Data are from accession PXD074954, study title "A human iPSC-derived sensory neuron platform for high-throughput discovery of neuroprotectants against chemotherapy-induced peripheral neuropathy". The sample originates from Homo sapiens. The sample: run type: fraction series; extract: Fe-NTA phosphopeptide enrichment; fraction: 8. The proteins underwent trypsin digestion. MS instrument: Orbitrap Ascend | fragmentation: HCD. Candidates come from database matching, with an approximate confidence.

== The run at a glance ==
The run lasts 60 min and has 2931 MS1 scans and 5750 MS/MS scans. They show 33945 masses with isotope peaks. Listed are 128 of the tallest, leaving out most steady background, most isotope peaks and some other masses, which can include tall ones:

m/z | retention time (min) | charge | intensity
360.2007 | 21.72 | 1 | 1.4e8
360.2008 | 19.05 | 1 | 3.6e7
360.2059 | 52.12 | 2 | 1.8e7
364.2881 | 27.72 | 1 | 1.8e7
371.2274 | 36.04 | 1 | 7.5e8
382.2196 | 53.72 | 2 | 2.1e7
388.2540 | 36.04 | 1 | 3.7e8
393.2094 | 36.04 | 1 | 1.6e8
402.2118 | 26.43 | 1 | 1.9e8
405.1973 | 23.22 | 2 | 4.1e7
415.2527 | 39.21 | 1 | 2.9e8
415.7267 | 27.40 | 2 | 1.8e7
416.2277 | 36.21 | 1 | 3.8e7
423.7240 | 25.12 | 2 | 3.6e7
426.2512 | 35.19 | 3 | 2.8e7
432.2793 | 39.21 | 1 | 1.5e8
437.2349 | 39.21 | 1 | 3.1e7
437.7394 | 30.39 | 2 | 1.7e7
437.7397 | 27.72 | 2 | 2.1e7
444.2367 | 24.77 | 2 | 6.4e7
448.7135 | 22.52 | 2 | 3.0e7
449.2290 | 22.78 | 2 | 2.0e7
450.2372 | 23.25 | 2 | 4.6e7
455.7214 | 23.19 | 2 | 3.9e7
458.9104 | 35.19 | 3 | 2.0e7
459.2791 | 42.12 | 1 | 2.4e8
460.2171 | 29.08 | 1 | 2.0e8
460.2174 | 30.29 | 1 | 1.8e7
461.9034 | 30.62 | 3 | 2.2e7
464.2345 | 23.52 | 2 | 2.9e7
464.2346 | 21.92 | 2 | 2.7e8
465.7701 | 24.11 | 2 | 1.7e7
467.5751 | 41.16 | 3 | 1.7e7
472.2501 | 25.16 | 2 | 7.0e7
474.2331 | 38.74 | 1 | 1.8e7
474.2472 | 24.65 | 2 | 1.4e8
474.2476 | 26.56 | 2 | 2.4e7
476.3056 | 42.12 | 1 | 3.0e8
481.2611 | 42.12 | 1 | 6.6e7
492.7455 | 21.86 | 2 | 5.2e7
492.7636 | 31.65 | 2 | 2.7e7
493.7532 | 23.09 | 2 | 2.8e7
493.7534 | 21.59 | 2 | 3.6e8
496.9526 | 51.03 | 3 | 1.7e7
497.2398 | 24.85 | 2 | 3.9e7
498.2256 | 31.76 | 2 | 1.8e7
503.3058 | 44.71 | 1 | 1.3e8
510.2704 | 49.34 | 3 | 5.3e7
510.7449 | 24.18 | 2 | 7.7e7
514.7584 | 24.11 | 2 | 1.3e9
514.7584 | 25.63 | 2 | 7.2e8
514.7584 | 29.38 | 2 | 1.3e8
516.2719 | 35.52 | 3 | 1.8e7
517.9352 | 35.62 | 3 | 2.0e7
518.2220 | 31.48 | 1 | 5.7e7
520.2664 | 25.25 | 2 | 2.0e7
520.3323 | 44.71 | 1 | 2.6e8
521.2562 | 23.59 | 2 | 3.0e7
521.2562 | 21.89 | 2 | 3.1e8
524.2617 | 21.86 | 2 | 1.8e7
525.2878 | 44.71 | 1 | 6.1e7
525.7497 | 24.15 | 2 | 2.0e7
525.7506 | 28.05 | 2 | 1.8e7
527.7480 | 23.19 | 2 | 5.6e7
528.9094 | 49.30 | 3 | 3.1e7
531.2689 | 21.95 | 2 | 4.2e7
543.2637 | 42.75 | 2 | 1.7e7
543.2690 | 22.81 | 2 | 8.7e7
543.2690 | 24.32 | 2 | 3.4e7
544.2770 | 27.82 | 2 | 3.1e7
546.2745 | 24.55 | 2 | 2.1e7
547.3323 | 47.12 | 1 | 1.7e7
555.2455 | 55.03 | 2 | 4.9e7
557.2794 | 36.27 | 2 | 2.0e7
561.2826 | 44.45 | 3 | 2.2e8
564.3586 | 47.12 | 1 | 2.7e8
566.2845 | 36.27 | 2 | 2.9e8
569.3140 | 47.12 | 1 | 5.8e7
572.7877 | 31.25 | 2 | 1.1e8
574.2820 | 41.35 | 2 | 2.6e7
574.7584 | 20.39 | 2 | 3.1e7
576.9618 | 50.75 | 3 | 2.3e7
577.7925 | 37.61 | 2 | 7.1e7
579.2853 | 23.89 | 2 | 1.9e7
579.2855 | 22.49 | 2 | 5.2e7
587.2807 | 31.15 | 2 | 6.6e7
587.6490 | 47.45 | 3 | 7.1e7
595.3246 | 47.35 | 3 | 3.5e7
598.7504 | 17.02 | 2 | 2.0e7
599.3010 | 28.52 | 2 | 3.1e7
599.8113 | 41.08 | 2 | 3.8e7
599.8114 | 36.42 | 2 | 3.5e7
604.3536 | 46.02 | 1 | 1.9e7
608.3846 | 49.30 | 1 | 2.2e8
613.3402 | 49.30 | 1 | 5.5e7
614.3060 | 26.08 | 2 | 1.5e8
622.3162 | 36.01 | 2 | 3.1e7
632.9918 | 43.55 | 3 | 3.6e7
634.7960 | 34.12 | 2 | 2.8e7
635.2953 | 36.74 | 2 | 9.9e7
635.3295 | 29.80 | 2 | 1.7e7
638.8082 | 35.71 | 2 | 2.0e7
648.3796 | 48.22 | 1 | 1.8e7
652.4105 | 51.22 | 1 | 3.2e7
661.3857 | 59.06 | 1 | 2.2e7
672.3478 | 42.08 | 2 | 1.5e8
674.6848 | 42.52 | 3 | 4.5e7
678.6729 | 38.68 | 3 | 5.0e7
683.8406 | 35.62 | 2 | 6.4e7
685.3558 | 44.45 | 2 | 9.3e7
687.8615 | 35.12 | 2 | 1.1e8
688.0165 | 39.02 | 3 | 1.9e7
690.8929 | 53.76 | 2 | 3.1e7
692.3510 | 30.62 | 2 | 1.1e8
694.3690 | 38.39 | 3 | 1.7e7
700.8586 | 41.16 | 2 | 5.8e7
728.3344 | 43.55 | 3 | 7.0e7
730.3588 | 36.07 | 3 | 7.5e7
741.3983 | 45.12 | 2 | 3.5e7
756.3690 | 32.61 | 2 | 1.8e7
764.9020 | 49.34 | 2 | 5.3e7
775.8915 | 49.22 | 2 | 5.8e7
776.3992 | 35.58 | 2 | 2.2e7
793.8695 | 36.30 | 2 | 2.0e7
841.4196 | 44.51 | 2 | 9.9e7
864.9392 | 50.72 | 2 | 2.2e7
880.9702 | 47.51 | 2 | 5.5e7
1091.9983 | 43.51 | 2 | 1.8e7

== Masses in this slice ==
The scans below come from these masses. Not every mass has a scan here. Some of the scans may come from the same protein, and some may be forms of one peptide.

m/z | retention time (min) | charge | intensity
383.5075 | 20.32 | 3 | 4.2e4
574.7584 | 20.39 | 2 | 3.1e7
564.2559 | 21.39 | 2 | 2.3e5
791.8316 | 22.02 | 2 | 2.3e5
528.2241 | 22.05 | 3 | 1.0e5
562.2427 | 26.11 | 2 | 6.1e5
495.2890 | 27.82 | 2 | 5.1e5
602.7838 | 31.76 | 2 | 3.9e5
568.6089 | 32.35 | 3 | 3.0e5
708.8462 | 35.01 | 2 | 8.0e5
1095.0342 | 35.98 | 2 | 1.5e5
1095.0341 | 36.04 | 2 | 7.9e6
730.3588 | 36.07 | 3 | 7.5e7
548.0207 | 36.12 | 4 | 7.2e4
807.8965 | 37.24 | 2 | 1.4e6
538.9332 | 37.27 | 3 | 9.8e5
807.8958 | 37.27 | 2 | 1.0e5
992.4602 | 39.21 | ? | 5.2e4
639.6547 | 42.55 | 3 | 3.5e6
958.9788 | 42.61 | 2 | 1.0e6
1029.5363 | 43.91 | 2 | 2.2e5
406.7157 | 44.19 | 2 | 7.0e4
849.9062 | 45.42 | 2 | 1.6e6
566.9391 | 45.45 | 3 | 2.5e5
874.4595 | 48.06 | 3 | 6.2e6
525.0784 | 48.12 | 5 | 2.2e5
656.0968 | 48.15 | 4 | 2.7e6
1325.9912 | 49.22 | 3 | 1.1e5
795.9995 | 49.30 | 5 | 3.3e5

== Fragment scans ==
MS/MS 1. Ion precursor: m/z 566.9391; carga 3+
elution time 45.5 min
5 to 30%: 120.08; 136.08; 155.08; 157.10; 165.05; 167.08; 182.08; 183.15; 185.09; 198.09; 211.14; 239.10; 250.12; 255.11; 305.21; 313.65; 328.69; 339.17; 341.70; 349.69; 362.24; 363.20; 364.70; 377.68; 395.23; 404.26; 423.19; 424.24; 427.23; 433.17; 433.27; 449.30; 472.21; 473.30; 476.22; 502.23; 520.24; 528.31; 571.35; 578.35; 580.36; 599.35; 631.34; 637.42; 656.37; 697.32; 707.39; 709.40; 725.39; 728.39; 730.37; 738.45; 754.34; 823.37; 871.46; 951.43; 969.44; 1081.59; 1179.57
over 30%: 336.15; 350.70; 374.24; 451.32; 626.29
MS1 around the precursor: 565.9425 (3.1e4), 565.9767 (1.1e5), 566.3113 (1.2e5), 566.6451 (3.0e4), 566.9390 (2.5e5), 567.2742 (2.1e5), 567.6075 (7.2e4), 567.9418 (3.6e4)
Candidate peptides:
#1 [+304.2071]-S[+79.9663]PGAGSQPLPSPGY [very strong]
Peak annotations:
m/z 136.08: Imm-Y
m/z 155.08: internal PG
m/z 157.10: internal PS-CO
m/z 167.08: internal PS-H2O
m/z 182.08: y1
m/z 183.15: internal PL-CO
m/z 185.09: internal PS
m/z 211.14: internal PL
m/z 239.10: y2
m/z 305.21: tag ion
m/z 336.15: y3
m/z 339.17: internal PSPG
m/z 395.23: internal PLPS
m/z 423.19: y4
m/z 472.21: b1
m/z 502.23: y5-H2O
m/z 520.24: y5
m/z 528.31: b3-H3PO4
m/z 599.35: b4-H3PO4
m/z 626.29: b3
m/z 656.37: b5-H3PO4
m/z 697.32: b4
m/z 730.37: y7
m/z 754.34: b5
m/z 823.37: b6-H2O
m/z 871.46: b7-H3PO4
m/z 951.43: b7-H2O
m/z 969.44: b7
m/z 1081.59: b9-H3PO4
m/z 1179.57: b9

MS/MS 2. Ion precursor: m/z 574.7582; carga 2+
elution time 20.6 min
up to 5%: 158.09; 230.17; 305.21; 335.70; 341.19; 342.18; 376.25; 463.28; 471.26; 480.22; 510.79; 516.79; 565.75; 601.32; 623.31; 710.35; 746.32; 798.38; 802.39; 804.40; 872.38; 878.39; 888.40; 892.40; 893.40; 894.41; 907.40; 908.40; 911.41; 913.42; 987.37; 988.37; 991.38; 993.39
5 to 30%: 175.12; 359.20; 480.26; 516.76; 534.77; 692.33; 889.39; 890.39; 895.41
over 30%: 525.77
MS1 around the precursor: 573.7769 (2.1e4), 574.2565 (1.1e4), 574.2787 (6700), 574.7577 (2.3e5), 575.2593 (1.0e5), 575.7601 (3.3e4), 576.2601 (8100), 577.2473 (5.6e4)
Candidate peptides:
#1 [+304.2071]-ASC[+57.0215]S[+79.9663]PSR [strong]
Peak annotations:
m/z 158.09: y1-NH3
m/z 175.12: y1
m/z 305.21: tag ion
m/z 341.19: y3-H2O
m/z 342.18: y3-NH3
m/z 359.20: y3
m/z 376.25: b1
m/z 463.28: b2
m/z 525.77: prec-H3PO4^2
m/z 565.75: prec-H2O^2
m/z 623.31: b3
m/z 692.33: b4-H3PO4

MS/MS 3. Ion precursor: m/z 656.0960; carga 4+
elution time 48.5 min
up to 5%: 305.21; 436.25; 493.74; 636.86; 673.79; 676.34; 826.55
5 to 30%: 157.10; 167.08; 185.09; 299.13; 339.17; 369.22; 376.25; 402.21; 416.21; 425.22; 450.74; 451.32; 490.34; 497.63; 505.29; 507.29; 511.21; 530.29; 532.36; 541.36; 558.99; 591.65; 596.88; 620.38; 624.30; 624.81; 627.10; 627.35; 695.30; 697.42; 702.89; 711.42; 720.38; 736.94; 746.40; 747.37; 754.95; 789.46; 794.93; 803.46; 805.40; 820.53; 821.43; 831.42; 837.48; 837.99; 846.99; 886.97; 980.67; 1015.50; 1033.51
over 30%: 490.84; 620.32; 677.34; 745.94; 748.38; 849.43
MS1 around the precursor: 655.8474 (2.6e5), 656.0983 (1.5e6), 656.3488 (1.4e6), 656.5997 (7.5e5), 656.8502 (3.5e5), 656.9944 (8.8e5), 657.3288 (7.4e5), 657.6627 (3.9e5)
Candidate peptides:
#1 [+304.2071]-AEDGATPSPSNET[+79.9663]PK[+304.2071]K[+304.2071] [very strong]
Peak annotations:
m/z 157.10: internal PS-CO
m/z 167.08: internal PS-H2O
m/z 185.09: internal PS
m/z 299.13: internal PSN
m/z 305.21: tag ion
m/z 376.25: b1
m/z 451.32: y1
m/z 490.84: y3^2
m/z 505.29: b2
m/z 530.29: y8^3
m/z 532.36: y4-H3PO4^2
m/z 591.65: y10^3
m/z 596.88: y5-H3PO4^2
m/z 620.32: b3
m/z 636.86: y5-H2O^2
m/z 677.34: b4
m/z 697.42: y7-H3PO4^2
m/z 702.89: y6^2
m/z 720.38: a5
m/z 745.94: y8-H3PO4^2
m/z 746.40: y7^2
m/z 748.38: b5
m/z 789.46: y9-H3PO4^2
m/z 794.93: y8^2
m/z 821.43: a6
m/z 831.42: b6-H2O
m/z 837.99: y10-H3PO4^2
m/z 849.43: b6
m/z 886.97: y10^2
m/z 980.67: y3
m/z 1015.50: b8-H2O
m/z 1033.51: b8

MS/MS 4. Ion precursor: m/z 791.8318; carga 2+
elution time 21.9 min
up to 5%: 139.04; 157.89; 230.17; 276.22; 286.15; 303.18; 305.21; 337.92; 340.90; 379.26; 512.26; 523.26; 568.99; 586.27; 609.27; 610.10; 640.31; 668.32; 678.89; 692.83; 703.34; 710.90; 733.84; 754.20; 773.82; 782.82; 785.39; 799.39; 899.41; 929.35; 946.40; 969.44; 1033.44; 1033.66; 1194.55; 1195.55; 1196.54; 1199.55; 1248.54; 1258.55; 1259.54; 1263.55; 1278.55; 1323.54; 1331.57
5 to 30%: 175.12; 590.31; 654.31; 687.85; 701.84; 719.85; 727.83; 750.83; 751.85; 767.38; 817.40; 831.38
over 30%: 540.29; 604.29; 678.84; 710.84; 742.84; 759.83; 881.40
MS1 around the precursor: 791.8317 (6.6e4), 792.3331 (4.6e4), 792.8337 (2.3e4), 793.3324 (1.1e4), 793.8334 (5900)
Candidate peptides:
#1 [+304.2071]-M[+15.9949]SDTGS[+79.9663]PGM[+15.9949]QR [strong]
#2 [+304.2071]-M[+15.9949]SDT[+79.9663]GSPGM[+15.9949]QR [very weak]
Same sequence; the site is what is uncertain.
Peak annotations (first sequence):
m/z 175.12: y1
m/z 286.15: y2-NH3
m/z 303.18: y2
m/z 305.21: tag ion
m/z 540.29: y5-CH4SO
m/z 590.31: b3-CH4SO
m/z 604.29: y5
m/z 654.31: b3
m/z 742.84: prec-H3PO4^2
m/z 759.83: prec-CH4SO^2
m/z 782.82: prec-H2O^2
m/z 831.38: y8-H3PO4
m/z 881.40: b6-H3PO4
m/z 929.35: y8
m/z 946.40: y9-H3PO4
m/z 1033.44: y10-H3PO4

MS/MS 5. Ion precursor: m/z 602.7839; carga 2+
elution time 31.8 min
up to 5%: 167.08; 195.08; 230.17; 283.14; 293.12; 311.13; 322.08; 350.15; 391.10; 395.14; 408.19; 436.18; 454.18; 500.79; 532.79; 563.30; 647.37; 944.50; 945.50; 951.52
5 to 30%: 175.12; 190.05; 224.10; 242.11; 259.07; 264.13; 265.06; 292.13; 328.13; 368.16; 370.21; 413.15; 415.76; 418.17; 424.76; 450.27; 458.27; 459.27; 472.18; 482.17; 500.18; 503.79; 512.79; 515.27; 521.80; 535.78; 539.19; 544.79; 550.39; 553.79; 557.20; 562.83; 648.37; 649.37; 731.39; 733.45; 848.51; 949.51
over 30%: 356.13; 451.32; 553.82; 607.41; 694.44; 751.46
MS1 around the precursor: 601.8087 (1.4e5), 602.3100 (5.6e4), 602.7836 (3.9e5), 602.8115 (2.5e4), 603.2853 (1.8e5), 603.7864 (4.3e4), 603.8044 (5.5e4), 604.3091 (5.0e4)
Candidate peptides:
#1 [+42.0106]-M[+15.9949]S[+79.9663]PGSGVK[+304.2071] [very strong]
Peak annotations:
m/z 190.05: b1
m/z 224.10: internal PGS-H2O
m/z 242.11: internal PGS
m/z 259.07: b2-H3PO4
m/z 265.06: internal S[+79.9663]P
m/z 322.08: internal S[+79.9663]PG
m/z 356.13: b3-H3PO4
m/z 413.15: b4-H3PO4
m/z 415.76: y6-H2O^2
m/z 424.76: y6^2
m/z 451.32: y1
m/z 459.27: y7-H3PO4^2
m/z 500.18: b5-H3PO4
m/z 550.39: y2
m/z 553.79: prec-H3PO4^2
m/z 557.20: b6-H3PO4
m/z 607.41: y3
m/z 694.44: y4
m/z 733.45: y5-H2O
m/z 751.46: y5
m/z 848.51: y6

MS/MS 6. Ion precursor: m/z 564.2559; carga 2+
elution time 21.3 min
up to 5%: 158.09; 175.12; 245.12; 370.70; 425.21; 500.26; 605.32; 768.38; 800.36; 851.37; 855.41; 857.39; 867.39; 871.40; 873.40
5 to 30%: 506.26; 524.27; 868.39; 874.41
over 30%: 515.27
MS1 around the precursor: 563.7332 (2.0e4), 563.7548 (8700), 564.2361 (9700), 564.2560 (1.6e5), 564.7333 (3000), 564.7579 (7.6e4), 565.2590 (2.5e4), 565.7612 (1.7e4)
Candidate peptides:
#1 [+304.2071]-S[+79.9663]SGSYSR [very weak]
#2 [+304.2071]-SS[+79.9663]GSYSR [very weak]
#3 [+304.2071]-SSGS[+79.9663]YSR [very weak]
Same sequence; the site is what is uncertain.
Peak annotations (first sequence):
m/z 158.09: y1-NH3
m/z 175.12: y1
m/z 245.12: y2-NH3
m/z 425.21: y3
m/z 515.27: prec-H3PO4^2
m/z 605.32: b4-H3PO4
m/z 768.38: b5-H3PO4
m/z 855.41: b6-H3PO4

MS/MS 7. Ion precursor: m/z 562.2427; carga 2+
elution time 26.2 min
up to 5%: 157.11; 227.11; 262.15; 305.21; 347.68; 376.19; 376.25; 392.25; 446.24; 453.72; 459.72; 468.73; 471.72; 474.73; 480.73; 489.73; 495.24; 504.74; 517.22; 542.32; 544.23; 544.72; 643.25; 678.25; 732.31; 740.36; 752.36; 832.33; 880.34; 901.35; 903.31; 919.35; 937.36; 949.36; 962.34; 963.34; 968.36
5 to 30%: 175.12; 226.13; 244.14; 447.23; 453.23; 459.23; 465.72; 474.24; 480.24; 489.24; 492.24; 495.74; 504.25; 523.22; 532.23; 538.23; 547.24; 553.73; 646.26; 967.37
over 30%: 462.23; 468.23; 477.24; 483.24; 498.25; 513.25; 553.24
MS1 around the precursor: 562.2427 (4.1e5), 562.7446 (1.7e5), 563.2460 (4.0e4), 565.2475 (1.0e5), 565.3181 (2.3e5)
Candidate peptides: no peptide assigned

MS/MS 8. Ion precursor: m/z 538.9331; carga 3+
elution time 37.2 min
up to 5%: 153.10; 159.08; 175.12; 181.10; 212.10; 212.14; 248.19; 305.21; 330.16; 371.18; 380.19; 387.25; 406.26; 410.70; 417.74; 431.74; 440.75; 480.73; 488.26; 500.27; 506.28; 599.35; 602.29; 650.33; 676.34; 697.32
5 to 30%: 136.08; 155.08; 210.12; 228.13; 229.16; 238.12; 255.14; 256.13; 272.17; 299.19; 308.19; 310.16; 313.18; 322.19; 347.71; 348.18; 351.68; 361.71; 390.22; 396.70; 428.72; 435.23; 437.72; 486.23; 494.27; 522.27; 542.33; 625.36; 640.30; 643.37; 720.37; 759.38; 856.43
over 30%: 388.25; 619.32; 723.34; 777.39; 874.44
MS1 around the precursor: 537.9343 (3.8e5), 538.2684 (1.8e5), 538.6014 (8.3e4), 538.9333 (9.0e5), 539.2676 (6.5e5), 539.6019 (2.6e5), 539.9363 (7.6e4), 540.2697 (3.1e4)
Candidate peptides:
#1 [+304.2071]-T[+79.9663]PGTPGTPSYPR [very strong]
Peak annotations:
m/z 136.08: Imm-Y
m/z 155.08: internal PG
m/z 159.08: internal GT
m/z 175.12: y1
m/z 238.12: internal PGT-H2O
m/z 255.14: y2-NH3
m/z 256.13: internal PGT
m/z 272.17: y2
m/z 305.21: tag ion
m/z 310.16: y5^2
m/z 351.68: y6-H2O^2
m/z 380.19: y7-H2O^2
m/z 428.72: y8-H2O^2
m/z 435.23: y3
m/z 437.72: y8^2
m/z 486.23: b1
m/z 506.28: prec-H3PO4^3
m/z 522.27: y4
m/z 542.33: b3-H3PO4
m/z 602.29: y5-NH3
m/z 619.32: y5
m/z 640.30: b3
m/z 643.37: b4-H3PO4
m/z 720.37: y6
m/z 723.34: b4-H2O
m/z 759.38: y7-H2O
m/z 777.39: y7
m/z 856.43: y8-H2O
m/z 874.44: y8

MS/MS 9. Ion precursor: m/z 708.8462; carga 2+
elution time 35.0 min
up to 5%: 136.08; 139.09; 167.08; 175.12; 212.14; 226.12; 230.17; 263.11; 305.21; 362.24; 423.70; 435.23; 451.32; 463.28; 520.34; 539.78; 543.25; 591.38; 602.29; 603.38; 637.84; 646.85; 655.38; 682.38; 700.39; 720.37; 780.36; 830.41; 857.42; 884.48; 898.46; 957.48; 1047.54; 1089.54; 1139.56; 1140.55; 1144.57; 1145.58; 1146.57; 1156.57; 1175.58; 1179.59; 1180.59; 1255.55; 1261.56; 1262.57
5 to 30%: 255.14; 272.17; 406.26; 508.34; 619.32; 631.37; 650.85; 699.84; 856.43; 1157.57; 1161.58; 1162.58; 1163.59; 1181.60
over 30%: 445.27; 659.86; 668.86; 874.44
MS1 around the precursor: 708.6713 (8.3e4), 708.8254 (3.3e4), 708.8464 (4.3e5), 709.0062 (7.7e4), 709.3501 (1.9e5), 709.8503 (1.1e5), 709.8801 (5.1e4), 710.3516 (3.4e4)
Against scan 8, the neutral mass is about 198.10 Da lighter. Recurring here: that scan's y1, y2, y3, y5, y6 and y8.
Candidate peptides:
#1 [+304.2071]-GT[+79.9663]PGTPSYPR [very strong]
Peak annotations:
m/z 136.08: Imm-Y
m/z 175.12: y1
m/z 255.14: y2-NH3
m/z 272.17: y2
m/z 305.21: tag ion
m/z 362.24: b1
m/z 435.23: y3
m/z 445.27: b2-H3PO4
m/z 543.25: b2
m/z 602.29: y5-NH3
m/z 619.32: y5
m/z 659.86: prec-H3PO4^2
m/z 699.84: prec-H2O^2
m/z 700.39: b5-H3PO4
m/z 720.37: y6
m/z 780.36: b5-H2O
m/z 856.43: y8-H2O
m/z 857.42: y8-NH3
m/z 874.44: y8
m/z 884.48: b7-H3PO4
m/z 957.48: y9-H3PO4
m/z 1047.54: b8-H3PO4

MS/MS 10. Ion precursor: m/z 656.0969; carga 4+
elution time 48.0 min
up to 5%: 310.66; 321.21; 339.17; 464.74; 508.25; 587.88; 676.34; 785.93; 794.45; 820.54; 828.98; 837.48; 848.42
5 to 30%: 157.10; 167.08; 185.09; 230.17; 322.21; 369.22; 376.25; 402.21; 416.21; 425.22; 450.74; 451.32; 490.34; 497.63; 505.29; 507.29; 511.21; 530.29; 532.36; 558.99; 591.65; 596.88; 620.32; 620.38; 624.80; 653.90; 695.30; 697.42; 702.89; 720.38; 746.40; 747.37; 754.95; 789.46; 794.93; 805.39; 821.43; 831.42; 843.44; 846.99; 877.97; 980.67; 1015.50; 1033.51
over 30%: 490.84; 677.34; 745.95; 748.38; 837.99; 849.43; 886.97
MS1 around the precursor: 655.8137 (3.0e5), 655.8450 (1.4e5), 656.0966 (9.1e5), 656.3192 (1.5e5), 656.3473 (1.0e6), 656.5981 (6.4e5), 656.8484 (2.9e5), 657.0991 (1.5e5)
Same precursor as scan 3. Recurring here: that scan's y3, y3^2, y6^2, y7^2, y8^2, y8^3, y10^2 and y10^3.
Candidate peptides:
#1 [+304.2071]-AEDGATPSPSNET[+79.9663]PK[+304.2071]K[+304.2071] [very strong]
Peak annotations:
m/z 157.10: internal PS-CO
m/z 167.08: internal PS-H2O
m/z 185.09: internal PS
m/z 376.25: b1
m/z 451.32: y1
m/z 490.84: y3^2
m/z 505.29: b2
m/z 530.29: y8^3
m/z 532.36: y4-H3PO4^2
m/z 591.65: y10^3
m/z 596.88: y5-H3PO4^2
m/z 620.32: b3
m/z 653.90: y6-H3PO4^2
m/z 677.34: b4
m/z 697.42: y7-H3PO4^2
m/z 702.89: y6^2
m/z 720.38: a5
m/z 745.95: y8-H3PO4^2
m/z 746.40: y7^2
m/z 748.38: b5
m/z 785.93: y8-H2O^2
m/z 789.46: y9-H3PO4^2
m/z 794.93: y8^2
m/z 821.43: a6
m/z 831.42: b6-H2O
m/z 837.99: y10-H3PO4^2
m/z 849.43: b6
m/z 877.97: y10-H2O^2
m/z 886.97: y10^2
m/z 980.67: y3
m/z 1015.50: b8-H2O
m/z 1033.51: b8

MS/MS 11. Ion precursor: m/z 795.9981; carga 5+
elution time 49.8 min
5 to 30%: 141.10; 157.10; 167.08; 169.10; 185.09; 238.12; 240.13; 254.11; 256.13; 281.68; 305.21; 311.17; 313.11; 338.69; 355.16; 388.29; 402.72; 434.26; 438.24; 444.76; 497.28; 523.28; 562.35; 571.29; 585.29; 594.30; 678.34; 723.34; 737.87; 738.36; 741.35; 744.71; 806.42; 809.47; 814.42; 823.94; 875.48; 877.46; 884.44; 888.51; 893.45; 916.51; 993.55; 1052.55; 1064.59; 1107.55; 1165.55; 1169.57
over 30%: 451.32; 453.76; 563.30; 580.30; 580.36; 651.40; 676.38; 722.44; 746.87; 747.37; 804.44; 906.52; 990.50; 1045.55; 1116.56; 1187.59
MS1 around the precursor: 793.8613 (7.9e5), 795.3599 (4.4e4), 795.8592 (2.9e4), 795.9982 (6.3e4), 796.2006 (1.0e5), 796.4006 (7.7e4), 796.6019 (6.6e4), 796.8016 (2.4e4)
Candidate peptides:
#1 [+304.2071]-EELQAN[+0.9840]GS[+79.9663]APAADK[+304.2071]EEPAAAGSGAASPSAAEK[+304.2071] [strong]
Peak annotations:
m/z 141.10: internal AP-CO
m/z 157.10: internal SP-CO
m/z 167.08: internal SP-H2O
m/z 169.10: internal AP
m/z 185.09: internal SP
m/z 238.12: internal ASP-H2O
m/z 240.13: internal APA
m/z 256.13: internal ASP
m/z 281.68: y2-H2O^2
m/z 305.21: tag ion
m/z 311.17: internal APAA
m/z 355.16: internal PAAD
m/z 434.26: b1
m/z 444.76: y6-H2O^2
m/z 451.32: y1
m/z 453.76: y6^2
m/z 497.28: y7^2
m/z 562.35: y2-H2O
m/z 563.30: b2
m/z 580.36: y2
m/z 651.40: y3
m/z 676.38: b3
m/z 722.44: y4
m/z 804.44: b4
m/z 806.42: internal DK[+304.2071]EE
m/z 809.47: y5
m/z 823.94: y16^2
m/z 875.48: b5
m/z 888.51: y6-H2O
m/z 906.52: y6
m/z 916.51: internal PAADK[+304.2071]E
m/z 990.50: b6
m/z 993.55: y7
m/z 1064.59: y8
m/z 1165.55: b16^2
m/z 1187.59: b9-H3PO4

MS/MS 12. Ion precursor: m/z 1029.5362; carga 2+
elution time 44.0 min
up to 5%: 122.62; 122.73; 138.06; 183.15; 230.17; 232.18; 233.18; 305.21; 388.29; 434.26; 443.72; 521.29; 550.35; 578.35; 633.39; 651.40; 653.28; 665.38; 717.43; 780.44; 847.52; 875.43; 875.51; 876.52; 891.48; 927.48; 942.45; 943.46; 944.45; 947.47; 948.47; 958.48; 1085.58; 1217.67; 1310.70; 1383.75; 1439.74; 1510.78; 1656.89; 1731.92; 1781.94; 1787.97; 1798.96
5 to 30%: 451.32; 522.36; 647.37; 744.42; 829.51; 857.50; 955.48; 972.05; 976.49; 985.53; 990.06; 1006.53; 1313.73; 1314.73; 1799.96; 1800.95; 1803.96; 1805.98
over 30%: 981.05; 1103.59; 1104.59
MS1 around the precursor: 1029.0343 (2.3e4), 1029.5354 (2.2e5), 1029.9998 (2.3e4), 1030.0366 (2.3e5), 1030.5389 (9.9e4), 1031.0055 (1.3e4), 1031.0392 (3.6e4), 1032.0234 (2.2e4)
Candidate peptides: unknown

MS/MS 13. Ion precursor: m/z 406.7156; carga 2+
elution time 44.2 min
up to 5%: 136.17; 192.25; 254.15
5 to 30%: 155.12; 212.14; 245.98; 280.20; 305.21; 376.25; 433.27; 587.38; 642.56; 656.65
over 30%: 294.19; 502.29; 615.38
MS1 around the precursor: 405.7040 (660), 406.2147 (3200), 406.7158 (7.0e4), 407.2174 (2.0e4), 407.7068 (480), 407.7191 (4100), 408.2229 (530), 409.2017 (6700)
Candidate peptides: none found

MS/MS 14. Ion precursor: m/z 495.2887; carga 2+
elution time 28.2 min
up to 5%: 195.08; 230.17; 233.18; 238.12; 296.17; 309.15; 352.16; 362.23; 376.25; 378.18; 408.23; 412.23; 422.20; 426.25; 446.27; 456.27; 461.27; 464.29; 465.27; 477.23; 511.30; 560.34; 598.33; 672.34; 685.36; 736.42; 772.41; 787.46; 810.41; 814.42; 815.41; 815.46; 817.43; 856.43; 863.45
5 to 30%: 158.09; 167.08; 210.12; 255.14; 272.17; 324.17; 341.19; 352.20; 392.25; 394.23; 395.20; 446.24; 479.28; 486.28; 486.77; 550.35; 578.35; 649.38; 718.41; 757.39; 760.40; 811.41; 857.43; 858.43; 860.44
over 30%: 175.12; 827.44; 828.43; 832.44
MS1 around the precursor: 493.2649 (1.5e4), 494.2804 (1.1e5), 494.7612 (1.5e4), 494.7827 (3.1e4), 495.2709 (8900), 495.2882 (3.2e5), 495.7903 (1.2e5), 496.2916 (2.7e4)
Candidate peptides:
#1 [+304.2071]-SSVAS[-18.0106]PR [strong]
Peak annotations:
m/z 158.09: y1-NH3
m/z 175.12: y1
m/z 238.12: internal AS[-18.0106]P
m/z 255.14: y2-NH3
m/z 272.17: y2
m/z 324.17: y3-NH3
m/z 341.19: y3
m/z 392.25: b1
m/z 395.20: y4-NH3
m/z 412.23: y4
m/z 461.27: b2-H2O
m/z 479.28: b2
m/z 486.28: prec-H2O^2
m/z 486.77: prec-NH3^2
m/z 511.30: y5
m/z 550.35: a3
m/z 560.34: b3-H2O
m/z 578.35: b3
m/z 598.33: y6
m/z 649.38: b4
m/z 718.41: b5
m/z 787.46: a6
m/z 815.46: b6

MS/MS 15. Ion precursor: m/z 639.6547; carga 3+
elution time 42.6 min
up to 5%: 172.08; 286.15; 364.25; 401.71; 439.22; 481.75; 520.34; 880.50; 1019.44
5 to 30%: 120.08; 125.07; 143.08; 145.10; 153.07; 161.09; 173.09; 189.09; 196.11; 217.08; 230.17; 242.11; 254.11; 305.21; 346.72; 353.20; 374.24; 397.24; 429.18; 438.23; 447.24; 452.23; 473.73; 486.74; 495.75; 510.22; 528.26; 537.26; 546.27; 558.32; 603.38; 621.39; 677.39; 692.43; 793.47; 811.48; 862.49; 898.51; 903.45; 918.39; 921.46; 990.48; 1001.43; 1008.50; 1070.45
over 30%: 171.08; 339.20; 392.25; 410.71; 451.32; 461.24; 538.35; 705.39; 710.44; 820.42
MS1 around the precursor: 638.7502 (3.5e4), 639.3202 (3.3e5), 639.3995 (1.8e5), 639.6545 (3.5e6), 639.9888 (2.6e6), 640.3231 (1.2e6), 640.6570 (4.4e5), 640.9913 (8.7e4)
Candidate peptides:
#1 [+304.2071]-SPS[+79.9663]FDTSTATSK[+304.2071] [strong]
#2 [+304.2071]-S[+79.9663]PSFDTSTATSK[+304.2071] [very weak]
Same sequence; the site is what is uncertain.
Peak annotations (first sequence):
m/z 120.08: Imm-F
m/z 145.10: internal TA-CO
m/z 161.09: internal TS-CO
m/z 171.08: internal TS-H2O
m/z 173.09: internal TA
m/z 189.09: internal TS
m/z 217.08: internal DT
m/z 305.21: tag ion
m/z 346.72: y4-H2O^2
m/z 364.25: a1
m/z 392.25: b1
m/z 397.24: y5-H2O^2
m/z 451.32: y1
m/z 520.34: y2-H2O
m/z 538.35: y2
m/z 558.32: b3-H3PO4
m/z 621.39: y3-H2O
m/z 692.43: y4-H2O
m/z 705.39: b4-H3PO4
m/z 710.44: y4
m/z 793.47: y5-H2O
m/z 811.48: y5
m/z 820.42: b5-H3PO4
m/z 880.50: y6-H2O
m/z 898.51: y6
m/z 918.39: b5
m/z 921.46: b6-H3PO4
m/z 1001.43: b6-H2O
m/z 1008.50: b7-H3PO4
m/z 1019.44: b6

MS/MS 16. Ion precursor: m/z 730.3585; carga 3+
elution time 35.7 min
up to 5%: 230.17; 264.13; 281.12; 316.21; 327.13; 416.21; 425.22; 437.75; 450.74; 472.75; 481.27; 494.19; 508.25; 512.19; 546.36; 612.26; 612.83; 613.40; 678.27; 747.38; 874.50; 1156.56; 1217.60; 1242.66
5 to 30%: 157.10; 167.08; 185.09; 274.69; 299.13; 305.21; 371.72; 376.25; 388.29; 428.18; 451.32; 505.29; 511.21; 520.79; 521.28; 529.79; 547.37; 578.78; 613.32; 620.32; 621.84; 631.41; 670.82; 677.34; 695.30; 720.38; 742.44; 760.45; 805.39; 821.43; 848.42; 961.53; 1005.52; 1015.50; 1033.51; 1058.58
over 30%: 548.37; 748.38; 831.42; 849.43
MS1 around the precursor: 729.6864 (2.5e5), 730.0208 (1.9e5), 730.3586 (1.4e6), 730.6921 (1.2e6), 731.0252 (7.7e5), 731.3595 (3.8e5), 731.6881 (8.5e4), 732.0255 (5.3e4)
Relative to scan 3, this peptide measures about 432.30 Da lighter. The peaks in common include that scan's b1, b2, b3, b4, b5, b6, b8 and y1. Shifted by that mass, divided by the ion's charge: that scan's y3 to 548.37 (y2 here), y3^2 to 274.69 (y2^2 here), y8^2 to 578.78 (y7^2 here), y10^2 to 670.82 (y9^2 here).
Candidate peptides:
#1 [+304.2071]-AEDGATPSPSNET[+79.9663]PK[+304.2071] [very strong]
Peak annotations:
m/z 157.10: internal PS-CO
m/z 167.08: internal PS-H2O
m/z 185.09: internal PS
m/z 274.69: y2^2
m/z 281.12: internal PSN-H2O
m/z 299.13: internal PSN
m/z 305.21: tag ion
m/z 316.21: y3-H3PO4^2
m/z 376.25: b1
m/z 428.18: internal PSNE
m/z 437.75: y5-H3PO4^2
m/z 451.32: y1
m/z 481.27: y6-H3PO4^2
m/z 505.29: b2
m/z 529.79: y7-H3PO4^2
m/z 548.37: y2
m/z 578.78: y7^2
m/z 612.26: internal PSPSNE
m/z 620.32: b3
m/z 621.84: y9-H3PO4^2
m/z 631.41: y3-H3PO4
m/z 670.82: y9^2
m/z 677.34: b4
m/z 720.38: a5
m/z 748.38: b5
m/z 760.45: y4-H3PO4
m/z 821.43: a6
m/z 831.42: b6-H2O
m/z 849.43: b6
m/z 874.50: y5-H3PO4
m/z 961.53: y6-H3PO4
m/z 1005.52: a8
m/z 1015.50: b8-H2O
m/z 1033.51: b8
m/z 1058.58: y7-H3PO4
m/z 1156.56: y7
m/z 1217.60: b10
m/z 1242.66: y9-H3PO4

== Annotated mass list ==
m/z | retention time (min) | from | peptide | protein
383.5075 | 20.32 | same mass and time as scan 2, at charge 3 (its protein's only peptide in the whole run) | [+304.2071]-ASC[+57.0215]S[+79.9663]PSR | APBA2 (rests on one peptide)
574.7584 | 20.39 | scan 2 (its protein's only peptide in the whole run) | [+304.2071]-ASC[+57.0215]S[+79.9663]PSR | APBA2 (rests on one peptide)
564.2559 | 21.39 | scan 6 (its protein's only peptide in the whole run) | [+304.2071]-S[+79.9663]SGSYSR (only a guess) | CHERP, if the peptide is right (rests on one peptide)
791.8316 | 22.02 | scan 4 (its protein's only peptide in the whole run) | [+304.2071]-M[+15.9949]SDTGS[+79.9663]PGM[+15.9949]QR (site uncertain) | KIF1B (rests on one peptide)
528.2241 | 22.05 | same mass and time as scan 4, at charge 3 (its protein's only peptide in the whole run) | [+304.2071]-M[+15.9949]SDTGS[+79.9663]PGM[+15.9949]QR (site uncertain) | KIF1B (rests on one peptide)
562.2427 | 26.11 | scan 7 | unassigned | -
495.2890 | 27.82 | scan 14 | [+304.2071]-SSVAS[-18.0106]PR | MAP2
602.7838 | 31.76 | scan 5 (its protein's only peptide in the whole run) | [+42.0106]-M[+15.9949]S[+79.9663]PGSGVK[+304.2071] | CCSAP (rests on one peptide)
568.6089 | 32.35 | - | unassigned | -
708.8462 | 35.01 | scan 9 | [+304.2071]-GT[+79.9663]PGTPSYPR | MAP2
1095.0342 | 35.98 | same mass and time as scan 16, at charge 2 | [+304.2071]-AEDGATPSPSNET[+79.9663]PK[+304.2071] | MARCKS
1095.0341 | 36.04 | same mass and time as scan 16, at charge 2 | [+304.2071]-AEDGATPSPSNET[+79.9663]PK[+304.2071] | MARCKS
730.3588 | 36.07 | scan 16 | [+304.2071]-AEDGATPSPSNET[+79.9663]PK[+304.2071] | MARCKS
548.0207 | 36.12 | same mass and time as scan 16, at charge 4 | [+304.2071]-AEDGATPSPSNET[+79.9663]PK[+304.2071] | MARCKS
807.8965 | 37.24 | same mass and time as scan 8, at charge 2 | [+304.2071]-T[+79.9663]PGTPGTPSYPR | MAP2
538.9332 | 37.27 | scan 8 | [+304.2071]-T[+79.9663]PGTPGTPSYPR | MAP2
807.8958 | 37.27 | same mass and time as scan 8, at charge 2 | [+304.2071]-T[+79.9663]PGTPGTPSYPR | MAP2
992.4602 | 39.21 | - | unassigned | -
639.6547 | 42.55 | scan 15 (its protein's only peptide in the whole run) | [+304.2071]-SPS[+79.9663]FDTSTATSK[+304.2071] (site uncertain) | DISP2 (rests on one peptide)
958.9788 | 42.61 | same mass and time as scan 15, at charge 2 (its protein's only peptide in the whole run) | [+304.2071]-SPS[+79.9663]FDTSTATSK[+304.2071] (site uncertain) | DISP2 (rests on one peptide)
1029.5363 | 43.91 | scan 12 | unassigned | -
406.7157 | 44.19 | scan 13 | unassigned | -
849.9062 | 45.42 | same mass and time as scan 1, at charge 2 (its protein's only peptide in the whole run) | [+304.2071]-S[+79.9663]PGAGSQPLPSPGY | PLEKHA4 (rests on one peptide)
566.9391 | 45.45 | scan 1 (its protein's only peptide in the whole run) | [+304.2071]-S[+79.9663]PGAGSQPLPSPGY | PLEKHA4 (rests on one peptide)
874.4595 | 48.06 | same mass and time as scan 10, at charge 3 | [+304.2071]-AEDGATPSPSNET[+79.9663]PK[+304.2071]K[+304.2071] | MARCKS
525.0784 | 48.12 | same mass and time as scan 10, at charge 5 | [+304.2071]-AEDGATPSPSNET[+79.9663]PK[+304.2071]K[+304.2071] | MARCKS
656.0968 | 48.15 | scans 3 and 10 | [+304.2071]-AEDGATPSPSNET[+79.9663]PK[+304.2071]K[+304.2071] | MARCKS
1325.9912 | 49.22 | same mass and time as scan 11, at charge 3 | [+304.2071]-EELQAN[+0.9840]GS[+79.9663]APAADK[+304.2071]EEPAAAGSGAASPSAAEK[+304.2071] | MARCKS
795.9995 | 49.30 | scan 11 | [+304.2071]-EELQAN[+0.9840]GS[+79.9663]APAADK[+304.2071]EEPAAAGSGAASPSAAEK[+304.2071] | MARCKS

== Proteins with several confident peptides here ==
- Scans 3, 10, 11 and 16: 3 peptides of Myristoylated alanine-rich C-kinase substrate (MARCKS, P29966). These scans cover residues 56-87 and 138-153 of its 332 residues.
- Scans 8, 9 and 14: 3 peptides of Microtubule-associated protein 2 (MAP2, P11137). These scans cover residues 1613-1624 and 1786-1792 of its 1827 residues.